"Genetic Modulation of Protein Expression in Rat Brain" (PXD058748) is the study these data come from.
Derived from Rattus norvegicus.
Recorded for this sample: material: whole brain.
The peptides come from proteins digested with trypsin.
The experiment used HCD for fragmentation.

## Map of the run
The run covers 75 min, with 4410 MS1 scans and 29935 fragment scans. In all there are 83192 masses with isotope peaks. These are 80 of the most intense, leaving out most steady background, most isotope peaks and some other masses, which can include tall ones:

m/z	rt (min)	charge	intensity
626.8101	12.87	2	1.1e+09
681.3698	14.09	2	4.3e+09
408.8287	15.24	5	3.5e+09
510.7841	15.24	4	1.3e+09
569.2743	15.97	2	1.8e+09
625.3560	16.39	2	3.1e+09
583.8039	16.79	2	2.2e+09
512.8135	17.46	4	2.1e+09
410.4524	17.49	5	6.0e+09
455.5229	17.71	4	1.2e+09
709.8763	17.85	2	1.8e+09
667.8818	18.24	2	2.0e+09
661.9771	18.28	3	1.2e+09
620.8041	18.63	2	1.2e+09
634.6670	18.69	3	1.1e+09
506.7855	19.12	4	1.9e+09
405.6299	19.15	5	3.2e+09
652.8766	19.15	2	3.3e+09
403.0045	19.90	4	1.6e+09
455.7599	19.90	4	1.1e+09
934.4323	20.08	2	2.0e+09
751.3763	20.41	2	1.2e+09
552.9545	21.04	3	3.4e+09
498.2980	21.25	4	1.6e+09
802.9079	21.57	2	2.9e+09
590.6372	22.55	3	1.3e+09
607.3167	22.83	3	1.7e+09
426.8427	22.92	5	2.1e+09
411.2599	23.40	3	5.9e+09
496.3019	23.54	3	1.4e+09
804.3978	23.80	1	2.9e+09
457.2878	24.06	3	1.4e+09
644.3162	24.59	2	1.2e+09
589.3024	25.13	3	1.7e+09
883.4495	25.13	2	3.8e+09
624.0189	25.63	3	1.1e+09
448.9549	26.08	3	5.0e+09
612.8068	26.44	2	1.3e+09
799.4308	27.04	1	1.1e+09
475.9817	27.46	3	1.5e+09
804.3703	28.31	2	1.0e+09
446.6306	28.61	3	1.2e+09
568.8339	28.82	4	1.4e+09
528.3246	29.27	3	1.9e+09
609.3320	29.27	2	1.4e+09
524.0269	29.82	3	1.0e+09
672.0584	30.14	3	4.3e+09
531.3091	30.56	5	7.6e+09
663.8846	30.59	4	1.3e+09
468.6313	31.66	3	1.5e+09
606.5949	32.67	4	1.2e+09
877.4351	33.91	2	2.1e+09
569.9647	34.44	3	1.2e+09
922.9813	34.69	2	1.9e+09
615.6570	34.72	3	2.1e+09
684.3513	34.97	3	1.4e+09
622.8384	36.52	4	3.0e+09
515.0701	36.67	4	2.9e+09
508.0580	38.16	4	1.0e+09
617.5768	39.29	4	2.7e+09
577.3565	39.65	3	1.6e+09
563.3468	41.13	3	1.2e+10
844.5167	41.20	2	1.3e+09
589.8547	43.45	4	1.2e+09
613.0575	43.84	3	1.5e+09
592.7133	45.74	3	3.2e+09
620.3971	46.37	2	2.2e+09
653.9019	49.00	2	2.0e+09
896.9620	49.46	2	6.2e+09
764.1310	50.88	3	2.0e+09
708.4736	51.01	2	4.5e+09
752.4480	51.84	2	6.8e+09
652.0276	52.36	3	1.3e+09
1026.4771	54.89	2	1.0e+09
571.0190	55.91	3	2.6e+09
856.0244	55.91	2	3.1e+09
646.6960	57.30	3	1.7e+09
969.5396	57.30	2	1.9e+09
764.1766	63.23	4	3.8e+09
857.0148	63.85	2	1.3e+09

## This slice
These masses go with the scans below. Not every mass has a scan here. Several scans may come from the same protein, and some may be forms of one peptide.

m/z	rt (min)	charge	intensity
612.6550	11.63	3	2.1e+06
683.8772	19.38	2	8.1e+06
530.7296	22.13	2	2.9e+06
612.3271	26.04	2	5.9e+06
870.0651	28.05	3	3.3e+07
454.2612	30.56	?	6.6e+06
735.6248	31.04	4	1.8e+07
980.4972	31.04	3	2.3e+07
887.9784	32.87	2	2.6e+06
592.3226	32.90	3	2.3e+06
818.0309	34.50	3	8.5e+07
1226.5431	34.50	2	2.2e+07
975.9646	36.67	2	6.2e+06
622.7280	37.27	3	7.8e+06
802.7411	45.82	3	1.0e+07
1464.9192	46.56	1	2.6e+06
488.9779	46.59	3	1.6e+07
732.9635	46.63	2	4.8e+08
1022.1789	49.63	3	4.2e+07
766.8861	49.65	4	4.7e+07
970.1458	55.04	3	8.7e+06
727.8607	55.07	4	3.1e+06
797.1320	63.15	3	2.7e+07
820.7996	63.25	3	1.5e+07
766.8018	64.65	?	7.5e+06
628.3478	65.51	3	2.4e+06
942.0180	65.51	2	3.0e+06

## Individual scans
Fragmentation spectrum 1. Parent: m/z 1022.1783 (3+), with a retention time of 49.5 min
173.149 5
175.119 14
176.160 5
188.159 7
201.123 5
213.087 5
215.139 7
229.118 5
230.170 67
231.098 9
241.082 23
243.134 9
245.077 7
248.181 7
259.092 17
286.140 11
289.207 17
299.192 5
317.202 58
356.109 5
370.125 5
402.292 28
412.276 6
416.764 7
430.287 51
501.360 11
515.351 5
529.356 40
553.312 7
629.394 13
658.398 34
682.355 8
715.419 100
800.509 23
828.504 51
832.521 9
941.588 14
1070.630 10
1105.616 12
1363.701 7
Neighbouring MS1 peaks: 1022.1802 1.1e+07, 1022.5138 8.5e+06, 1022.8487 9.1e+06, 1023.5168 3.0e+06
Proposed sequence: [TMT6plex]-SIVEGIIEEEEEDEEGSESVNK[TMT6plex]R
Estimated probability: 99%
Source protein: Protein phosphatase methylesterase 1 (Ppme1, Q4FZT2)
Fragment matches: 175.119 (y1+), 201.123 (internal VE-CO), 215.139 (internal IE-CO), 229.118 (internal VE), 230.170 (whole tag), 231.098 (internal EE-CO), 241.082 (internal EE-H2O), 243.134 (internal IE), 245.077 (internal ED), 259.092 (internal EE), 286.140 (internal VEG), 289.207 (a1+), 317.202 (b1+), 402.292 (a2+), 412.276 (b2-H2O+), 416.764 (y5++), 430.287 (b2+), 501.360 (a3+), 515.351 (y2-NH3+), 529.356 (b3+), 553.312 (y8++), 629.394 (y3-NH3+), 658.398 (b4+), 682.355 (y10++), 715.419 (b5+), 800.509 (a6+), 828.504 (b6+), 832.521 (y5+), 941.588 (b7+), 1070.630 (b8+), 1105.616 (y8+), 1363.701 (y10+)

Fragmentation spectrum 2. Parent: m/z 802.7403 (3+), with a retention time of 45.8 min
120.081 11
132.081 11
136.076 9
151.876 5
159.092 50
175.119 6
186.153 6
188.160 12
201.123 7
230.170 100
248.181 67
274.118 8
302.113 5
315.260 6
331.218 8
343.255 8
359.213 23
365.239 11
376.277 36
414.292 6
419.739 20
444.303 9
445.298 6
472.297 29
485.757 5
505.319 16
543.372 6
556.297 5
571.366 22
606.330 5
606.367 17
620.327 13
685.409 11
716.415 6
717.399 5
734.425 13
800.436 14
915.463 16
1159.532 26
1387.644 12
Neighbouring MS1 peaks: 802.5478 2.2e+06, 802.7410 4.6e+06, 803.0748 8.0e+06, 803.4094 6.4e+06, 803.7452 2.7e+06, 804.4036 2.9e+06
Proposed sequence: [TMT6plex]-ELVNDDEDIDWVQTEK[TMT6plex]
Estimated probability: 99%
Source protein: Protein kinase C iota type (Prkci, F1M7Y5)
Fragment matches: 159.092 (imm W), 230.170 (whole tag), 274.118 (internal DW-CO), 302.113 (internal DW), 331.218 (a1+), 359.213 (b1+), 376.277 (y1+), 444.303 (a2+), 472.297 (b2+), 505.319 (y2+), 543.372 (a3+), 571.366 (b3+), 606.367 (y3+), 685.409 (b4+), 716.415 (y4-H2O+), 717.399 (y4-NH3+), 734.425 (y4+), 800.436 (b5+), 915.463 (b6+), 1159.532 (b8+), 1387.644 (b10+)

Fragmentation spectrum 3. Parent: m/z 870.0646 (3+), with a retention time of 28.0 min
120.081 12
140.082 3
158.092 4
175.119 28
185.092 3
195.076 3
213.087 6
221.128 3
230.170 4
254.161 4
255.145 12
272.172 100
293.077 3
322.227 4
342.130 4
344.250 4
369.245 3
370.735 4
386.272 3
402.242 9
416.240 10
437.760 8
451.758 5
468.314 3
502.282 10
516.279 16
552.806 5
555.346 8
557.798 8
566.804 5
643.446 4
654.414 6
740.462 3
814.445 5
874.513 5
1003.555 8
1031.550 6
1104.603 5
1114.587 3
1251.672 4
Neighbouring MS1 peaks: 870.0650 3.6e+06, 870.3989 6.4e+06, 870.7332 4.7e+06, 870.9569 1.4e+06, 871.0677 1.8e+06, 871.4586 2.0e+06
Proposed sequence: [TMT6plex]-RVSVC[Carbamidomethyl]AETFNPDEEEDNDPR
Estimated probability: 90%
Source protein: cAMP-dependent protein kinase type II-alpha regulatory subunit (Prkar2a, P12368)
Fragment matches: 120.081 (imm F), 158.092 (y1-NH3+), 175.119 (y1+), 185.092 (internal PD-CO), 213.087 (internal PD), 230.170 (whole tag), 254.161 (y2-H2O+), 255.145 (y2-NH3+), 272.172 (y2+), 342.130 (internal PDE), 386.272 (b1+), 416.240 (b5++), 451.758 (b6++), 468.314 (b2-NH3+), 516.279 (b7++), 555.346 (b3-NH3+), 557.798 (b8-H2O++), 566.804 (b8++), 654.414 (b4-NH3+), 814.445 (b5-NH3+), 1003.555 (a7+), 1031.550 (b7+), 1114.587 (b8-H2O+)

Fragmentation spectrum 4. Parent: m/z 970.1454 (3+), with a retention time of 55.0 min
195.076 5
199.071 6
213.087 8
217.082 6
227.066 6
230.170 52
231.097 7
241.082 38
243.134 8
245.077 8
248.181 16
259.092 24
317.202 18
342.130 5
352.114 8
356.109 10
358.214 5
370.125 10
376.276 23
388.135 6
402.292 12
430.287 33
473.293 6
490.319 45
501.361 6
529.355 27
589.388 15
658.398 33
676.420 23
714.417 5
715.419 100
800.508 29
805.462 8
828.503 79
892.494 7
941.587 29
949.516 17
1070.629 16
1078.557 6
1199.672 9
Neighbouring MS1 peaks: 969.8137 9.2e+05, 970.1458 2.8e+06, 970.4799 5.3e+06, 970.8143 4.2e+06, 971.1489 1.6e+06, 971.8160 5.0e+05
Relative to scan 1, this peptide measures about 156.10 Da lighter. The peaks in common include scan 1's b1+, b2+, b3+, b4+, b5+, b6+, b7+ and b8+. Shifted by that mass: that scan's y5+ to 676.420 (y4+ here), y8+ to 949.516 (y7+ here).
Proposed sequence: [TMT6plex]-SIVEGIIEEEEEDEEGSESVNK[TMT6plex]
Estimated probability: 99%
Source protein: Protein phosphatase methylesterase 1 (Ppme1, Q4FZT2)
Fragment matches: 199.071 (internal SE-H2O), 217.082 (internal SE), 227.066 (internal ED-H2O), 230.170 (whole tag), 231.097 (internal EE-CO), 241.082 (internal EE-H2O), 243.134 (internal IE), 245.077 (internal ED), 259.092 (internal EE), 317.202 (b1+), 370.125 (internal EEE-H2O), 376.276 (y1+), 388.135 (internal EEE), 402.292 (a2+), 430.287 (b2+), 473.293 (y2-NH3+), 490.319 (y2+), 501.361 (a3+), 529.355 (b3+), 589.388 (y3+), 658.398 (b4+), 676.420 (y4+), 715.419 (b5+), 800.508 (a6+), 805.462 (y5+), 828.503 (b6+), 892.494 (y6+), 941.587 (b7+), 949.516 (y7+), 1070.629 (b8+), 1078.557 (y8+), 1199.672 (b9+)

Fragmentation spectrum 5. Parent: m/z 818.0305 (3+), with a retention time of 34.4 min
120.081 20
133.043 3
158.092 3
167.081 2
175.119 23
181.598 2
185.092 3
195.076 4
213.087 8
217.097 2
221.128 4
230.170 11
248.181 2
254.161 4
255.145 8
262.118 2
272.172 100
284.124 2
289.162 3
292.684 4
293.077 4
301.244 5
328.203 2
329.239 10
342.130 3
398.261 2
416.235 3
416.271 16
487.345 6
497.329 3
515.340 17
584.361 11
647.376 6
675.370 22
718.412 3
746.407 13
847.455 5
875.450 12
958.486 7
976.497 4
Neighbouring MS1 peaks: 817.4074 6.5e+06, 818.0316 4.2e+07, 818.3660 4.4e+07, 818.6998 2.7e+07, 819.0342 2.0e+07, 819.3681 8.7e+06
Against scan 3, this peptide measures about 156.10 Da lighter. Recurring here: scan 3's y1+ and y2+. Moved by the same mass: that scan's b7+ to 875.450 (b6+ here).
Proposed sequence: [TMT6plex]-VSVC[Carbamidomethyl]AETFNPDEEEDNDPR
Estimated probability: 99%
Source protein: cAMP-dependent protein kinase type II-alpha regulatory subunit (Prkar2a, P12368)
Fragment matches: 120.081 (imm F), 133.043 (imm C(cam)), 158.092 (y1-NH3+), 175.119 (y1+), 185.092 (internal PD-CO), 213.087 (internal PD), 230.170 (whole tag), 254.161 (y2-H2O+), 255.145 (y2-NH3+), 262.118 (internal FN), 272.172 (y2+), 301.244 (a1+), 329.239 (b1+), 342.130 (internal PDE), 398.261 (b2-H2O+), 416.271 (b2+), 487.345 (a3+), 497.329 (b3-H2O+), 515.340 (b3+), 647.376 (a4+), 675.370 (b4+), 718.412 (a5+), 746.407 (b5+), 847.455 (a6+), 875.450 (b6+), 958.486 (b7-H2O+), 976.497 (b7+)

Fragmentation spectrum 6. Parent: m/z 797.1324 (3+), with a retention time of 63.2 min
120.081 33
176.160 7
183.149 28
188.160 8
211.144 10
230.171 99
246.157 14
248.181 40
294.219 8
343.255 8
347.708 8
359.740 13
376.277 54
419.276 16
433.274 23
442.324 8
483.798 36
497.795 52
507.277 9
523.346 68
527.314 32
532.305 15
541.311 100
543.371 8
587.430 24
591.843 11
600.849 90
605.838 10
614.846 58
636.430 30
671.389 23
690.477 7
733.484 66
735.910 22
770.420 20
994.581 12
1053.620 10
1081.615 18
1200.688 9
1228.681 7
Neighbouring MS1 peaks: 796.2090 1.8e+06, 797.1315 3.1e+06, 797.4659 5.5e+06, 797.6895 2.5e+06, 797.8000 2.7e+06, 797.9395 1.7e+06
Proposed sequence: [TMT6plex]-K[TMT6plex]MFESFIESVPLFK[TMT6plex]
Estimated probability: 99%
Source protein: cAMP-dependent protein kinase type II-alpha regulatory subunit (Prkar2a, P12368)
Fragment matches: 120.081 (imm F), 183.149 (internal PL-CO), 211.144 (internal PL), 230.171 (whole tag), 294.219 (b1++), 359.740 (b2++), 376.277 (y1+), 433.274 (b3++), 497.795 (b4++), 523.346 (y2+), 532.305 (b5-H2O++), 541.311 (b5++), 587.430 (b1+), 605.838 (b6-H2O++), 614.846 (b6++), 636.430 (y3+), 671.389 (b7++), 690.477 (a2+), 733.484 (y4+), 735.910 (b8++), 770.420 (b9-H2O++), 994.581 (b4+), 1053.620 (a5+), 1081.615 (b5+), 1200.688 (a6+), 1228.681 (b6+)

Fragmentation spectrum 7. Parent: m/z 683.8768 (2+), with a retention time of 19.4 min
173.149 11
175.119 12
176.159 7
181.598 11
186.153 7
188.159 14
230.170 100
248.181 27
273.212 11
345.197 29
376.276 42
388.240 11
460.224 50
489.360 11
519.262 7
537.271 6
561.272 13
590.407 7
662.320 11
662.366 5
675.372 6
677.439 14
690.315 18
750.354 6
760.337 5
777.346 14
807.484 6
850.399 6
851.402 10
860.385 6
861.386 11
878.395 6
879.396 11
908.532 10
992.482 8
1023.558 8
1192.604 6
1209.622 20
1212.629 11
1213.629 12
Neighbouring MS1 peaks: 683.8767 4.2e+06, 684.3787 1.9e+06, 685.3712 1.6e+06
Proposed sequence: [TMT6plex]-DDTESTLK[TMT6plex]
Estimated probability: 99%
Source protein: Symplekin scaffold protein (Sympk, A0A0G2K1E5)
Fragment matches: 230.170 (whole tag), 345.197 (b1+), 376.276 (y1+), 460.224 (b2+), 489.360 (y2+), 561.272 (b3+), 590.407 (y3+), 662.320 (a4+), 677.439 (y4+), 690.315 (b4+), 777.346 (b5+), 850.399 (a6+), 860.385 (b6-H2O+), 878.395 (b6+)

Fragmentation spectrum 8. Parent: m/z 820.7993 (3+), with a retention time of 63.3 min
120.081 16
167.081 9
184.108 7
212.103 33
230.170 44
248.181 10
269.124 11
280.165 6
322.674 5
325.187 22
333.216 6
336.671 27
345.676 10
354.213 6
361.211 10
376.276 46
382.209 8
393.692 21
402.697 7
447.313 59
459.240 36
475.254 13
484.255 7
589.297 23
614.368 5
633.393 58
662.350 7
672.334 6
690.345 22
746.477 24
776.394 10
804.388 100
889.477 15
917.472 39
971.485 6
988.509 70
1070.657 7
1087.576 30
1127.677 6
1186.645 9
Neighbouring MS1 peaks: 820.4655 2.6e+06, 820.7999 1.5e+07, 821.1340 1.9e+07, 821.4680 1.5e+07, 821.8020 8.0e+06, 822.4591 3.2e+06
Proposed sequence: [TMT6plex]-MNNTNLAVVFGPNLLWAK[TMT6plex]
Estimated probability: 99%
Source protein: Rho GTPase activating protein 1 (Arhgap1, A0A0G2JYR5)
Fragment matches: 120.081 (imm F), 184.108 (internal PN-CO), 212.103 (internal PN), 230.170 (whole tag), 269.124 (internal GPN), 325.187 (internal PNL), 333.216 (a1+), 361.211 (b1+), 376.276 (y1+), 382.209 (internal GPNL), 447.313 (y2+), 475.254 (b2+), 589.297 (b3+), 633.393 (y3+), 662.350 (a4+), 672.334 (b4-H2O+), 690.345 (b4+), 746.477 (y4+), 776.394 (a5+), 804.388 (b5+), 889.477 (a6+), 917.472 (b6+), 971.485 (b7-NH3+), 988.509 (b7+), 1070.657 (y7+), 1087.576 (b8+), 1127.677 (y8+), 1186.645 (b9+)

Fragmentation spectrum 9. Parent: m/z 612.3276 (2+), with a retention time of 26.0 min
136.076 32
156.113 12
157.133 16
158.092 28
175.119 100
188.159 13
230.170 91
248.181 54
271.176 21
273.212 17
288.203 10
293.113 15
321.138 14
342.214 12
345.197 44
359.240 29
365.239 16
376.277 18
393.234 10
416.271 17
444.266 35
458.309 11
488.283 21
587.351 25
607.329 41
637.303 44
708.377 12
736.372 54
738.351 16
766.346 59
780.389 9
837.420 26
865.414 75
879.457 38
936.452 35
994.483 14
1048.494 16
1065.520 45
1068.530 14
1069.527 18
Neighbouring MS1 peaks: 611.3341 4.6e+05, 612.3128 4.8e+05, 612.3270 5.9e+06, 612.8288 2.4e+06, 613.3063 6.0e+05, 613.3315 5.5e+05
Proposed sequence: [TMT6plex]-DVYEEAIR
Estimated probability: 99%
Source protein: Pre-mRNA-splicing factor SYF1 (Xab2, Q99PK0)
Fragment matches: 136.076 (imm Y), 158.092 (y1-NH3+), 175.119 (y1+), 230.170 (whole tag), 271.176 (y2-NH3+), 288.203 (y2+), 293.113 (internal YE), 342.214 (y3-NH3+), 345.197 (b1+), 359.240 (y3+), 416.271 (a2+), 444.266 (b2+), 488.283 (y4+), 607.329 (b3+), 708.377 (a4+), 736.372 (b4+), 780.389 (y6+), 837.420 (a5+), 865.414 (b5+), 879.457 (y7+), 936.452 (b6+)

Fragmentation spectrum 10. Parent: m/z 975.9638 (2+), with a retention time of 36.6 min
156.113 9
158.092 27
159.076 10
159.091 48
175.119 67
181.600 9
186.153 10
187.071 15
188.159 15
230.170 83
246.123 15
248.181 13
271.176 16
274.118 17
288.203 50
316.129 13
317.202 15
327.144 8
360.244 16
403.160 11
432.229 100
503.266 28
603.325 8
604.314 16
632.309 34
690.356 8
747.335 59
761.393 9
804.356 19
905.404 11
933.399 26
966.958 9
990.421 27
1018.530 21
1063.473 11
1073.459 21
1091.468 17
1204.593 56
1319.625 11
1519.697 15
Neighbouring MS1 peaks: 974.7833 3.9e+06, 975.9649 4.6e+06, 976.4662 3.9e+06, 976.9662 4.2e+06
Proposed sequence: [TMT6plex]-SDAEDGEGTVASWELR
Estimated probability: 99%
Source protein: SWI/SNF related, matrix associated, actin dependent regulator of chromatin, subfamily d, member 1 (Smarcd1, D3ZBS9)
Fragment matches: 158.092 (y1-NH3+), 159.076 (internal GT), 159.091 (imm W), 175.119 (y1+), 187.071 (internal DA), 230.170 (whole tag), 246.123 (internal SW-CO), 271.176 (y2-NH3+), 274.118 (internal SW), 288.203 (y2+), 316.129 (internal WE), 317.202 (b1+), 403.160 (internal SWE), 432.229 (b2+), 503.266 (b3+), 603.325 (y4+), 604.314 (a4+), 632.309 (b4+), 690.356 (y5+), 747.335 (b5+), 761.393 (y6+), 804.356 (b6+), 905.404 (a7+), 933.399 (b7+), 966.958 (p-H2O++), 990.421 (b8+), 1018.530 (y9+), 1063.473 (a9+), 1073.459 (b9-H2O+), 1091.468 (b9+), 1204.593 (y11+), 1319.625 (y12+), 1519.697 (y14+)

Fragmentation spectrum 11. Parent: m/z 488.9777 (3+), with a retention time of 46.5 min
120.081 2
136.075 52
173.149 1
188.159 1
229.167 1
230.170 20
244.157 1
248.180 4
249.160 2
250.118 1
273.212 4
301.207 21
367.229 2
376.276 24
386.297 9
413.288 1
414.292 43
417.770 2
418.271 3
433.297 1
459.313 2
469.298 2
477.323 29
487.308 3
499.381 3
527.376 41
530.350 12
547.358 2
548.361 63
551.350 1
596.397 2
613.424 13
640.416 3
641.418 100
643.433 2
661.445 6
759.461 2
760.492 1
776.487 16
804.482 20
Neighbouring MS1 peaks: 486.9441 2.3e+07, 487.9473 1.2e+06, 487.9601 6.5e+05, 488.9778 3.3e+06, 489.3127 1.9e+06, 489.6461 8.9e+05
Proposed sequence: [TMT6plex]-AILNYIATK[TMT6plex]
Estimated probability: 99%
Source protein: Glutathione S-transferase alpha-3 (Gsta3, P04904) (or a close relative)
Fragment matches: 136.075 (imm Y), 230.170 (whole tag), 273.212 (a1+), 301.207 (b1+), 376.276 (y1+), 386.297 (a2+), 414.292 (b2+), 459.313 (y2-H2O+), 477.323 (y2+), 499.381 (a3+), 527.376 (b3+), 530.350 (y3-H2O+), 548.361 (y3+), 613.424 (a4+), 641.418 (b4+), 643.433 (y4-H2O+), 661.445 (y4+), 776.487 (a5+), 804.482 (b5+)

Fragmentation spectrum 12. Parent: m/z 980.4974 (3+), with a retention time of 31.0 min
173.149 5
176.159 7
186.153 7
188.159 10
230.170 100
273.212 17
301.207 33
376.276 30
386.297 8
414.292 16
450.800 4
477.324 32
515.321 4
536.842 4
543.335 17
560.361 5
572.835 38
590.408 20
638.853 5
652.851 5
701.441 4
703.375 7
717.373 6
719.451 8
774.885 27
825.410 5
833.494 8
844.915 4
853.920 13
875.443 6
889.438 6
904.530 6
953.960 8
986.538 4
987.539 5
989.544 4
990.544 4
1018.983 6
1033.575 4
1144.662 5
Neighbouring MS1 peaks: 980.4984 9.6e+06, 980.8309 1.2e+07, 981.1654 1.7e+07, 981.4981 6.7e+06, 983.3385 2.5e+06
Proposed sequence: [TMT6plex]-AIEK[TMT6plex]EDC[Carbamidomethyl]EDTGAEEANELTK[TMT6plex]
Estimated probability: 99%
Source protein: Adenylate cyclase type 9 (Adcy9, M0R5U4)
Fragment matches: 230.170 (whole tag), 273.212 (a1+), 301.207 (b1+), 376.276 (y1+), 386.297 (a2+), 414.292 (b2+), 450.800 (b4++), 477.324 (y2+), 515.321 (b5++), 543.335 (b3+), 572.835 (b6++), 590.408 (y3+), 652.851 (b7++), 701.441 (y4-H2O+), 717.373 (b8++), 719.451 (y4+), 774.885 (b9++), 825.410 (b10++), 833.494 (y5+), 844.915 (b11-H2O++), 853.920 (b11++), 889.438 (b12++), 904.530 (y6+), 953.960 (b13++), 1033.575 (y7+), 1144.662 (b6+)

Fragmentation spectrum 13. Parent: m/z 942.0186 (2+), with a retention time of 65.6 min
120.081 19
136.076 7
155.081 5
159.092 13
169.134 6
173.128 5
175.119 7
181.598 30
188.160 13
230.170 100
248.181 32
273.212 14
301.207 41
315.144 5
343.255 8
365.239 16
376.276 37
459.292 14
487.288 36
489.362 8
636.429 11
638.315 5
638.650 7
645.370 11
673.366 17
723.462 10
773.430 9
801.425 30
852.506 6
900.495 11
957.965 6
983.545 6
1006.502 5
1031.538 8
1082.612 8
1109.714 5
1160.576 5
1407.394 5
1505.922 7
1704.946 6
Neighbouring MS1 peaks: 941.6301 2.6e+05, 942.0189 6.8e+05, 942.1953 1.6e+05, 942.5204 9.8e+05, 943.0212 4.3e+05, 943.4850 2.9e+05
Proposed sequence: [TMT6plex]-AWWQVMESFLK[TMT6plex]
Estimated probability: 99%
Source protein: Transmembrane protein 245 (Tmem245, D3ZXD8)
Fragment matches: 120.081 (imm F), 159.092 (imm W), 230.170 (whole tag), 273.212 (a1+), 301.207 (b1+), 315.144 (internal WQ), 376.276 (y1+), 459.292 (a2+), 487.288 (b2+), 489.362 (y2+), 636.429 (y3+), 645.370 (a3+), 673.366 (b3+), 723.462 (y4+), 773.430 (a4+), 801.425 (b4+), 852.506 (y5+), 900.495 (b5+), 983.545 (y6+), 1031.538 (b6+), 1082.612 (y7+), 1160.576 (b7+)

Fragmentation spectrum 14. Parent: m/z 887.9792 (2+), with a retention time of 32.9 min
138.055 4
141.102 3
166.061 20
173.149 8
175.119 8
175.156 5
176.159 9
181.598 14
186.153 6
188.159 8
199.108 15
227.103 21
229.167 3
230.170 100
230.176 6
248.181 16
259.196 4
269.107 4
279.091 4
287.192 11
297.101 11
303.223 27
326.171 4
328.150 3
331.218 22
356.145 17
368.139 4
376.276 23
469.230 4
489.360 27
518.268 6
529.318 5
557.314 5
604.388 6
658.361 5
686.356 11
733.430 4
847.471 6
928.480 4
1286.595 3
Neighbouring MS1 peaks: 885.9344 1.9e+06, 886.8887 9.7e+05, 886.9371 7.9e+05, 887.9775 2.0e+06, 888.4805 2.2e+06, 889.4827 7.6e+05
Proposed sequence: [TMT6plex]-TPEELENEDLK[TMT6plex]
Estimated probability: 99%
Source protein: SEC14-like protein 1 (Sec14l1, A6HL08)
Fragment matches: 230.170 (whole tag), 303.223 (a1+), 331.218 (b1+), 356.145 (internal PEE), 376.276 (y1+), 469.230 (internal PEEL), 489.360 (y2+), 529.318 (a3+), 557.314 (b3+), 604.388 (y3+), 658.361 (a4+), 686.356 (b4+), 733.430 (y4+), 847.471 (y5+), 928.480 (b6+), 1286.595 (b9+)

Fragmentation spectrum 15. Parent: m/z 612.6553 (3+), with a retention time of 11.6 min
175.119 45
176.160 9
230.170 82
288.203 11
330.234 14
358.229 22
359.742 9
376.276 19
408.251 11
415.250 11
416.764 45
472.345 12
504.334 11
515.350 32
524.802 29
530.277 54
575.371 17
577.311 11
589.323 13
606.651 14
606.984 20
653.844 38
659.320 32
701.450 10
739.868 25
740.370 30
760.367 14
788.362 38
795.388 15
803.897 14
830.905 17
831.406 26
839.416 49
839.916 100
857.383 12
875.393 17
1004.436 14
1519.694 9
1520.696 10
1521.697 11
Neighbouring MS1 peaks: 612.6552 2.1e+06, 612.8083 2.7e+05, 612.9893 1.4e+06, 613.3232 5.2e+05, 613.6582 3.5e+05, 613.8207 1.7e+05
Proposed sequence: [TMT6plex]-QGDEESENSVK[TMT6plex]R
Estimated probability: 99%
Source protein: Adenylate cyclase type 9 (Adcy9, M0R5U4)
Fragment matches: 175.119 (y1+), 230.170 (whole tag), 330.234 (a1+), 358.229 (b1+), 359.742 (y4++), 408.251 (y5-NH3++), 415.250 (b2+), 416.764 (y5++), 515.350 (y2-NH3+), 524.802 (y7++), 530.277 (b3+), 589.323 (y8++), 606.651 (p-H2O+++), 606.984 (p-NH3+++), 653.844 (y9++), 659.320 (b4+), 701.450 (y4-NH3+), 739.868 (y11++), 740.370 (y11++ 13C), 760.367 (a5+), 788.362 (b5+), 857.383 (b6-H2O+), 875.393 (b6+), 1004.436 (b7+)

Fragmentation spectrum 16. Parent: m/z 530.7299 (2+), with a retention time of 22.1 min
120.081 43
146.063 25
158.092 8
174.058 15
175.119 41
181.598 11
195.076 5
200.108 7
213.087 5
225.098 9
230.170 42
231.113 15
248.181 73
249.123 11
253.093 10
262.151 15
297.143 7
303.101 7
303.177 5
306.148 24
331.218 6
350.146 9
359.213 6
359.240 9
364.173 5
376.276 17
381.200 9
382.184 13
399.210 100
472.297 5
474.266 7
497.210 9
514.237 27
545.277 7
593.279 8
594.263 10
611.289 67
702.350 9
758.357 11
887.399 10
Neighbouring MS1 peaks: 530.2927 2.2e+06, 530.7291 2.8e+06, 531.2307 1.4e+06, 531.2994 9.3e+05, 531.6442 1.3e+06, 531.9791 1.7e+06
Proposed sequence: [Acetyl]-MEFPDHSR
Estimated probability: 99%
Source protein: Zinc finger and BTB domain-containing protein 18 (Zbtb18, Q9JKY3)
Fragment matches: 120.081 (imm F), 146.063 (a1+), 158.092 (y1-NH3+), 174.058 (b1+), 175.119 (y1+), 213.087 (internal PD), 225.098 (internal HS), 253.093 (internal DH), 262.151 (y2+), 297.143 (y5-H2O++), 303.101 (b2+), 306.148 (y5++), 350.146 (internal PDH), 381.200 (y3-H2O+), 382.184 (y3-NH3+), 399.210 (y3+), 497.210 (y4-NH3+), 514.237 (y4+), 593.279 (y5-H2O+), 594.263 (y5-NH3+), 611.289 (y5+), 758.357 (y6+), 887.399 (y7+)

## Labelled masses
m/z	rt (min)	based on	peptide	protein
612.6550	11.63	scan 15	[TMT6plex]-QGDEESENSVK[TMT6plex]R	Adcy9
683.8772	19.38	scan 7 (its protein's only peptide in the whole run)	[TMT6plex]-DDTESTLK[TMT6plex]	Sympk (rests on one peptide)
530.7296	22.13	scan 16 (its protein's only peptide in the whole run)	[Acetyl]-MEFPDHSR	Zbtb18 (rests on one peptide)
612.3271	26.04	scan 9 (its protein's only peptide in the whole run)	[TMT6plex]-DVYEEAIR	Xab2 (rests on one peptide)
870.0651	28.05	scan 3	[TMT6plex]-RVSVC[Carbamidomethyl]AETFNPDEEEDNDPR	Prkar2a
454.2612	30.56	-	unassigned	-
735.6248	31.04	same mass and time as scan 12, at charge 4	[TMT6plex]-AIEK[TMT6plex]EDC[Carbamidomethyl]EDTGAEEANELTK[TMT6plex]	Adcy9
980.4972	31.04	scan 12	[TMT6plex]-AIEK[TMT6plex]EDC[Carbamidomethyl]EDTGAEEANELTK[TMT6plex]	Adcy9
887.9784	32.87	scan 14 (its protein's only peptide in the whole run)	[TMT6plex]-TPEELENEDLK[TMT6plex]	Sec14l1 (rests on one peptide)
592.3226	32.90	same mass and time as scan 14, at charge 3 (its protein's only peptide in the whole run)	[TMT6plex]-TPEELENEDLK[TMT6plex]	Sec14l1 (rests on one peptide)
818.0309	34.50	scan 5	[TMT6plex]-VSVC[Carbamidomethyl]AETFNPDEEEDNDPR	Prkar2a
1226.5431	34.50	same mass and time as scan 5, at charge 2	[TMT6plex]-VSVC[Carbamidomethyl]AETFNPDEEEDNDPR	Prkar2a
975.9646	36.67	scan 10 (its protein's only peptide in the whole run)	[TMT6plex]-SDAEDGEGTVASWELR	Smarcd1 (rests on one peptide)
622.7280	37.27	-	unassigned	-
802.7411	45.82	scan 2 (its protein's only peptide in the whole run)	[TMT6plex]-ELVNDDEDIDWVQTEK[TMT6plex]	Prkci (rests on one peptide)
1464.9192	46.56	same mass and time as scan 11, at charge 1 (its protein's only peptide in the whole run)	[TMT6plex]-AILNYIATK[TMT6plex]	Gsta3 (or a close relative) (rests on one peptide)
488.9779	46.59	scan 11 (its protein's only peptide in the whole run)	[TMT6plex]-AILNYIATK[TMT6plex]	Gsta3 (or a close relative) (rests on one peptide)
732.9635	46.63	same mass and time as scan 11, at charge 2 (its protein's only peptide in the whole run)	[TMT6plex]-AILNYIATK[TMT6plex]	Gsta3 (or a close relative) (rests on one peptide)
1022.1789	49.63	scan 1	[TMT6plex]-SIVEGIIEEEEEDEEGSESVNK[TMT6plex]R	Ppme1
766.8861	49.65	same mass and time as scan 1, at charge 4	[TMT6plex]-SIVEGIIEEEEEDEEGSESVNK[TMT6plex]R	Ppme1
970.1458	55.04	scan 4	[TMT6plex]-SIVEGIIEEEEEDEEGSESVNK[TMT6plex]	Ppme1
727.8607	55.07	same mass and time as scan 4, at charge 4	[TMT6plex]-SIVEGIIEEEEEDEEGSESVNK[TMT6plex]	Ppme1
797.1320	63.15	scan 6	[TMT6plex]-K[TMT6plex]MFESFIESVPLFK[TMT6plex]	Prkar2a
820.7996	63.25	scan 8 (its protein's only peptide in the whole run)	[TMT6plex]-MNNTNLAVVFGPNLLWAK[TMT6plex]	Arhgap1 (rests on one peptide)
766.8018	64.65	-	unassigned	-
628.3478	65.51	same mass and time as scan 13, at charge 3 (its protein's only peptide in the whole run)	[TMT6plex]-AWWQVMESFLK[TMT6plex]	Tmem245 (rests on one peptide)
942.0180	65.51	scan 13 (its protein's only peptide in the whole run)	[TMT6plex]-AWWQVMESFLK[TMT6plex]	Tmem245 (rests on one peptide)

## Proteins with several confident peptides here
- Scans 1 and 4: 2 peptides of Protein phosphatase methylesterase 1 (Ppme1, Q4FZT2). These scans cover residues 249-271 of its 386 residues.
- Scans 3, 5 and 6: 3 peptides of cAMP-dependent protein kinase type II-alpha regulatory subunit (Prkar2a, P12368). These scans cover residues 95-114 and 247-260 of its 401 residues.
- Scans 12 and 15: 2 peptides of Adenylate cyclase type 9 (Adcy9, M0R5U4). These scans cover residues 349-360 and 1347-1366 of its 1373 residues.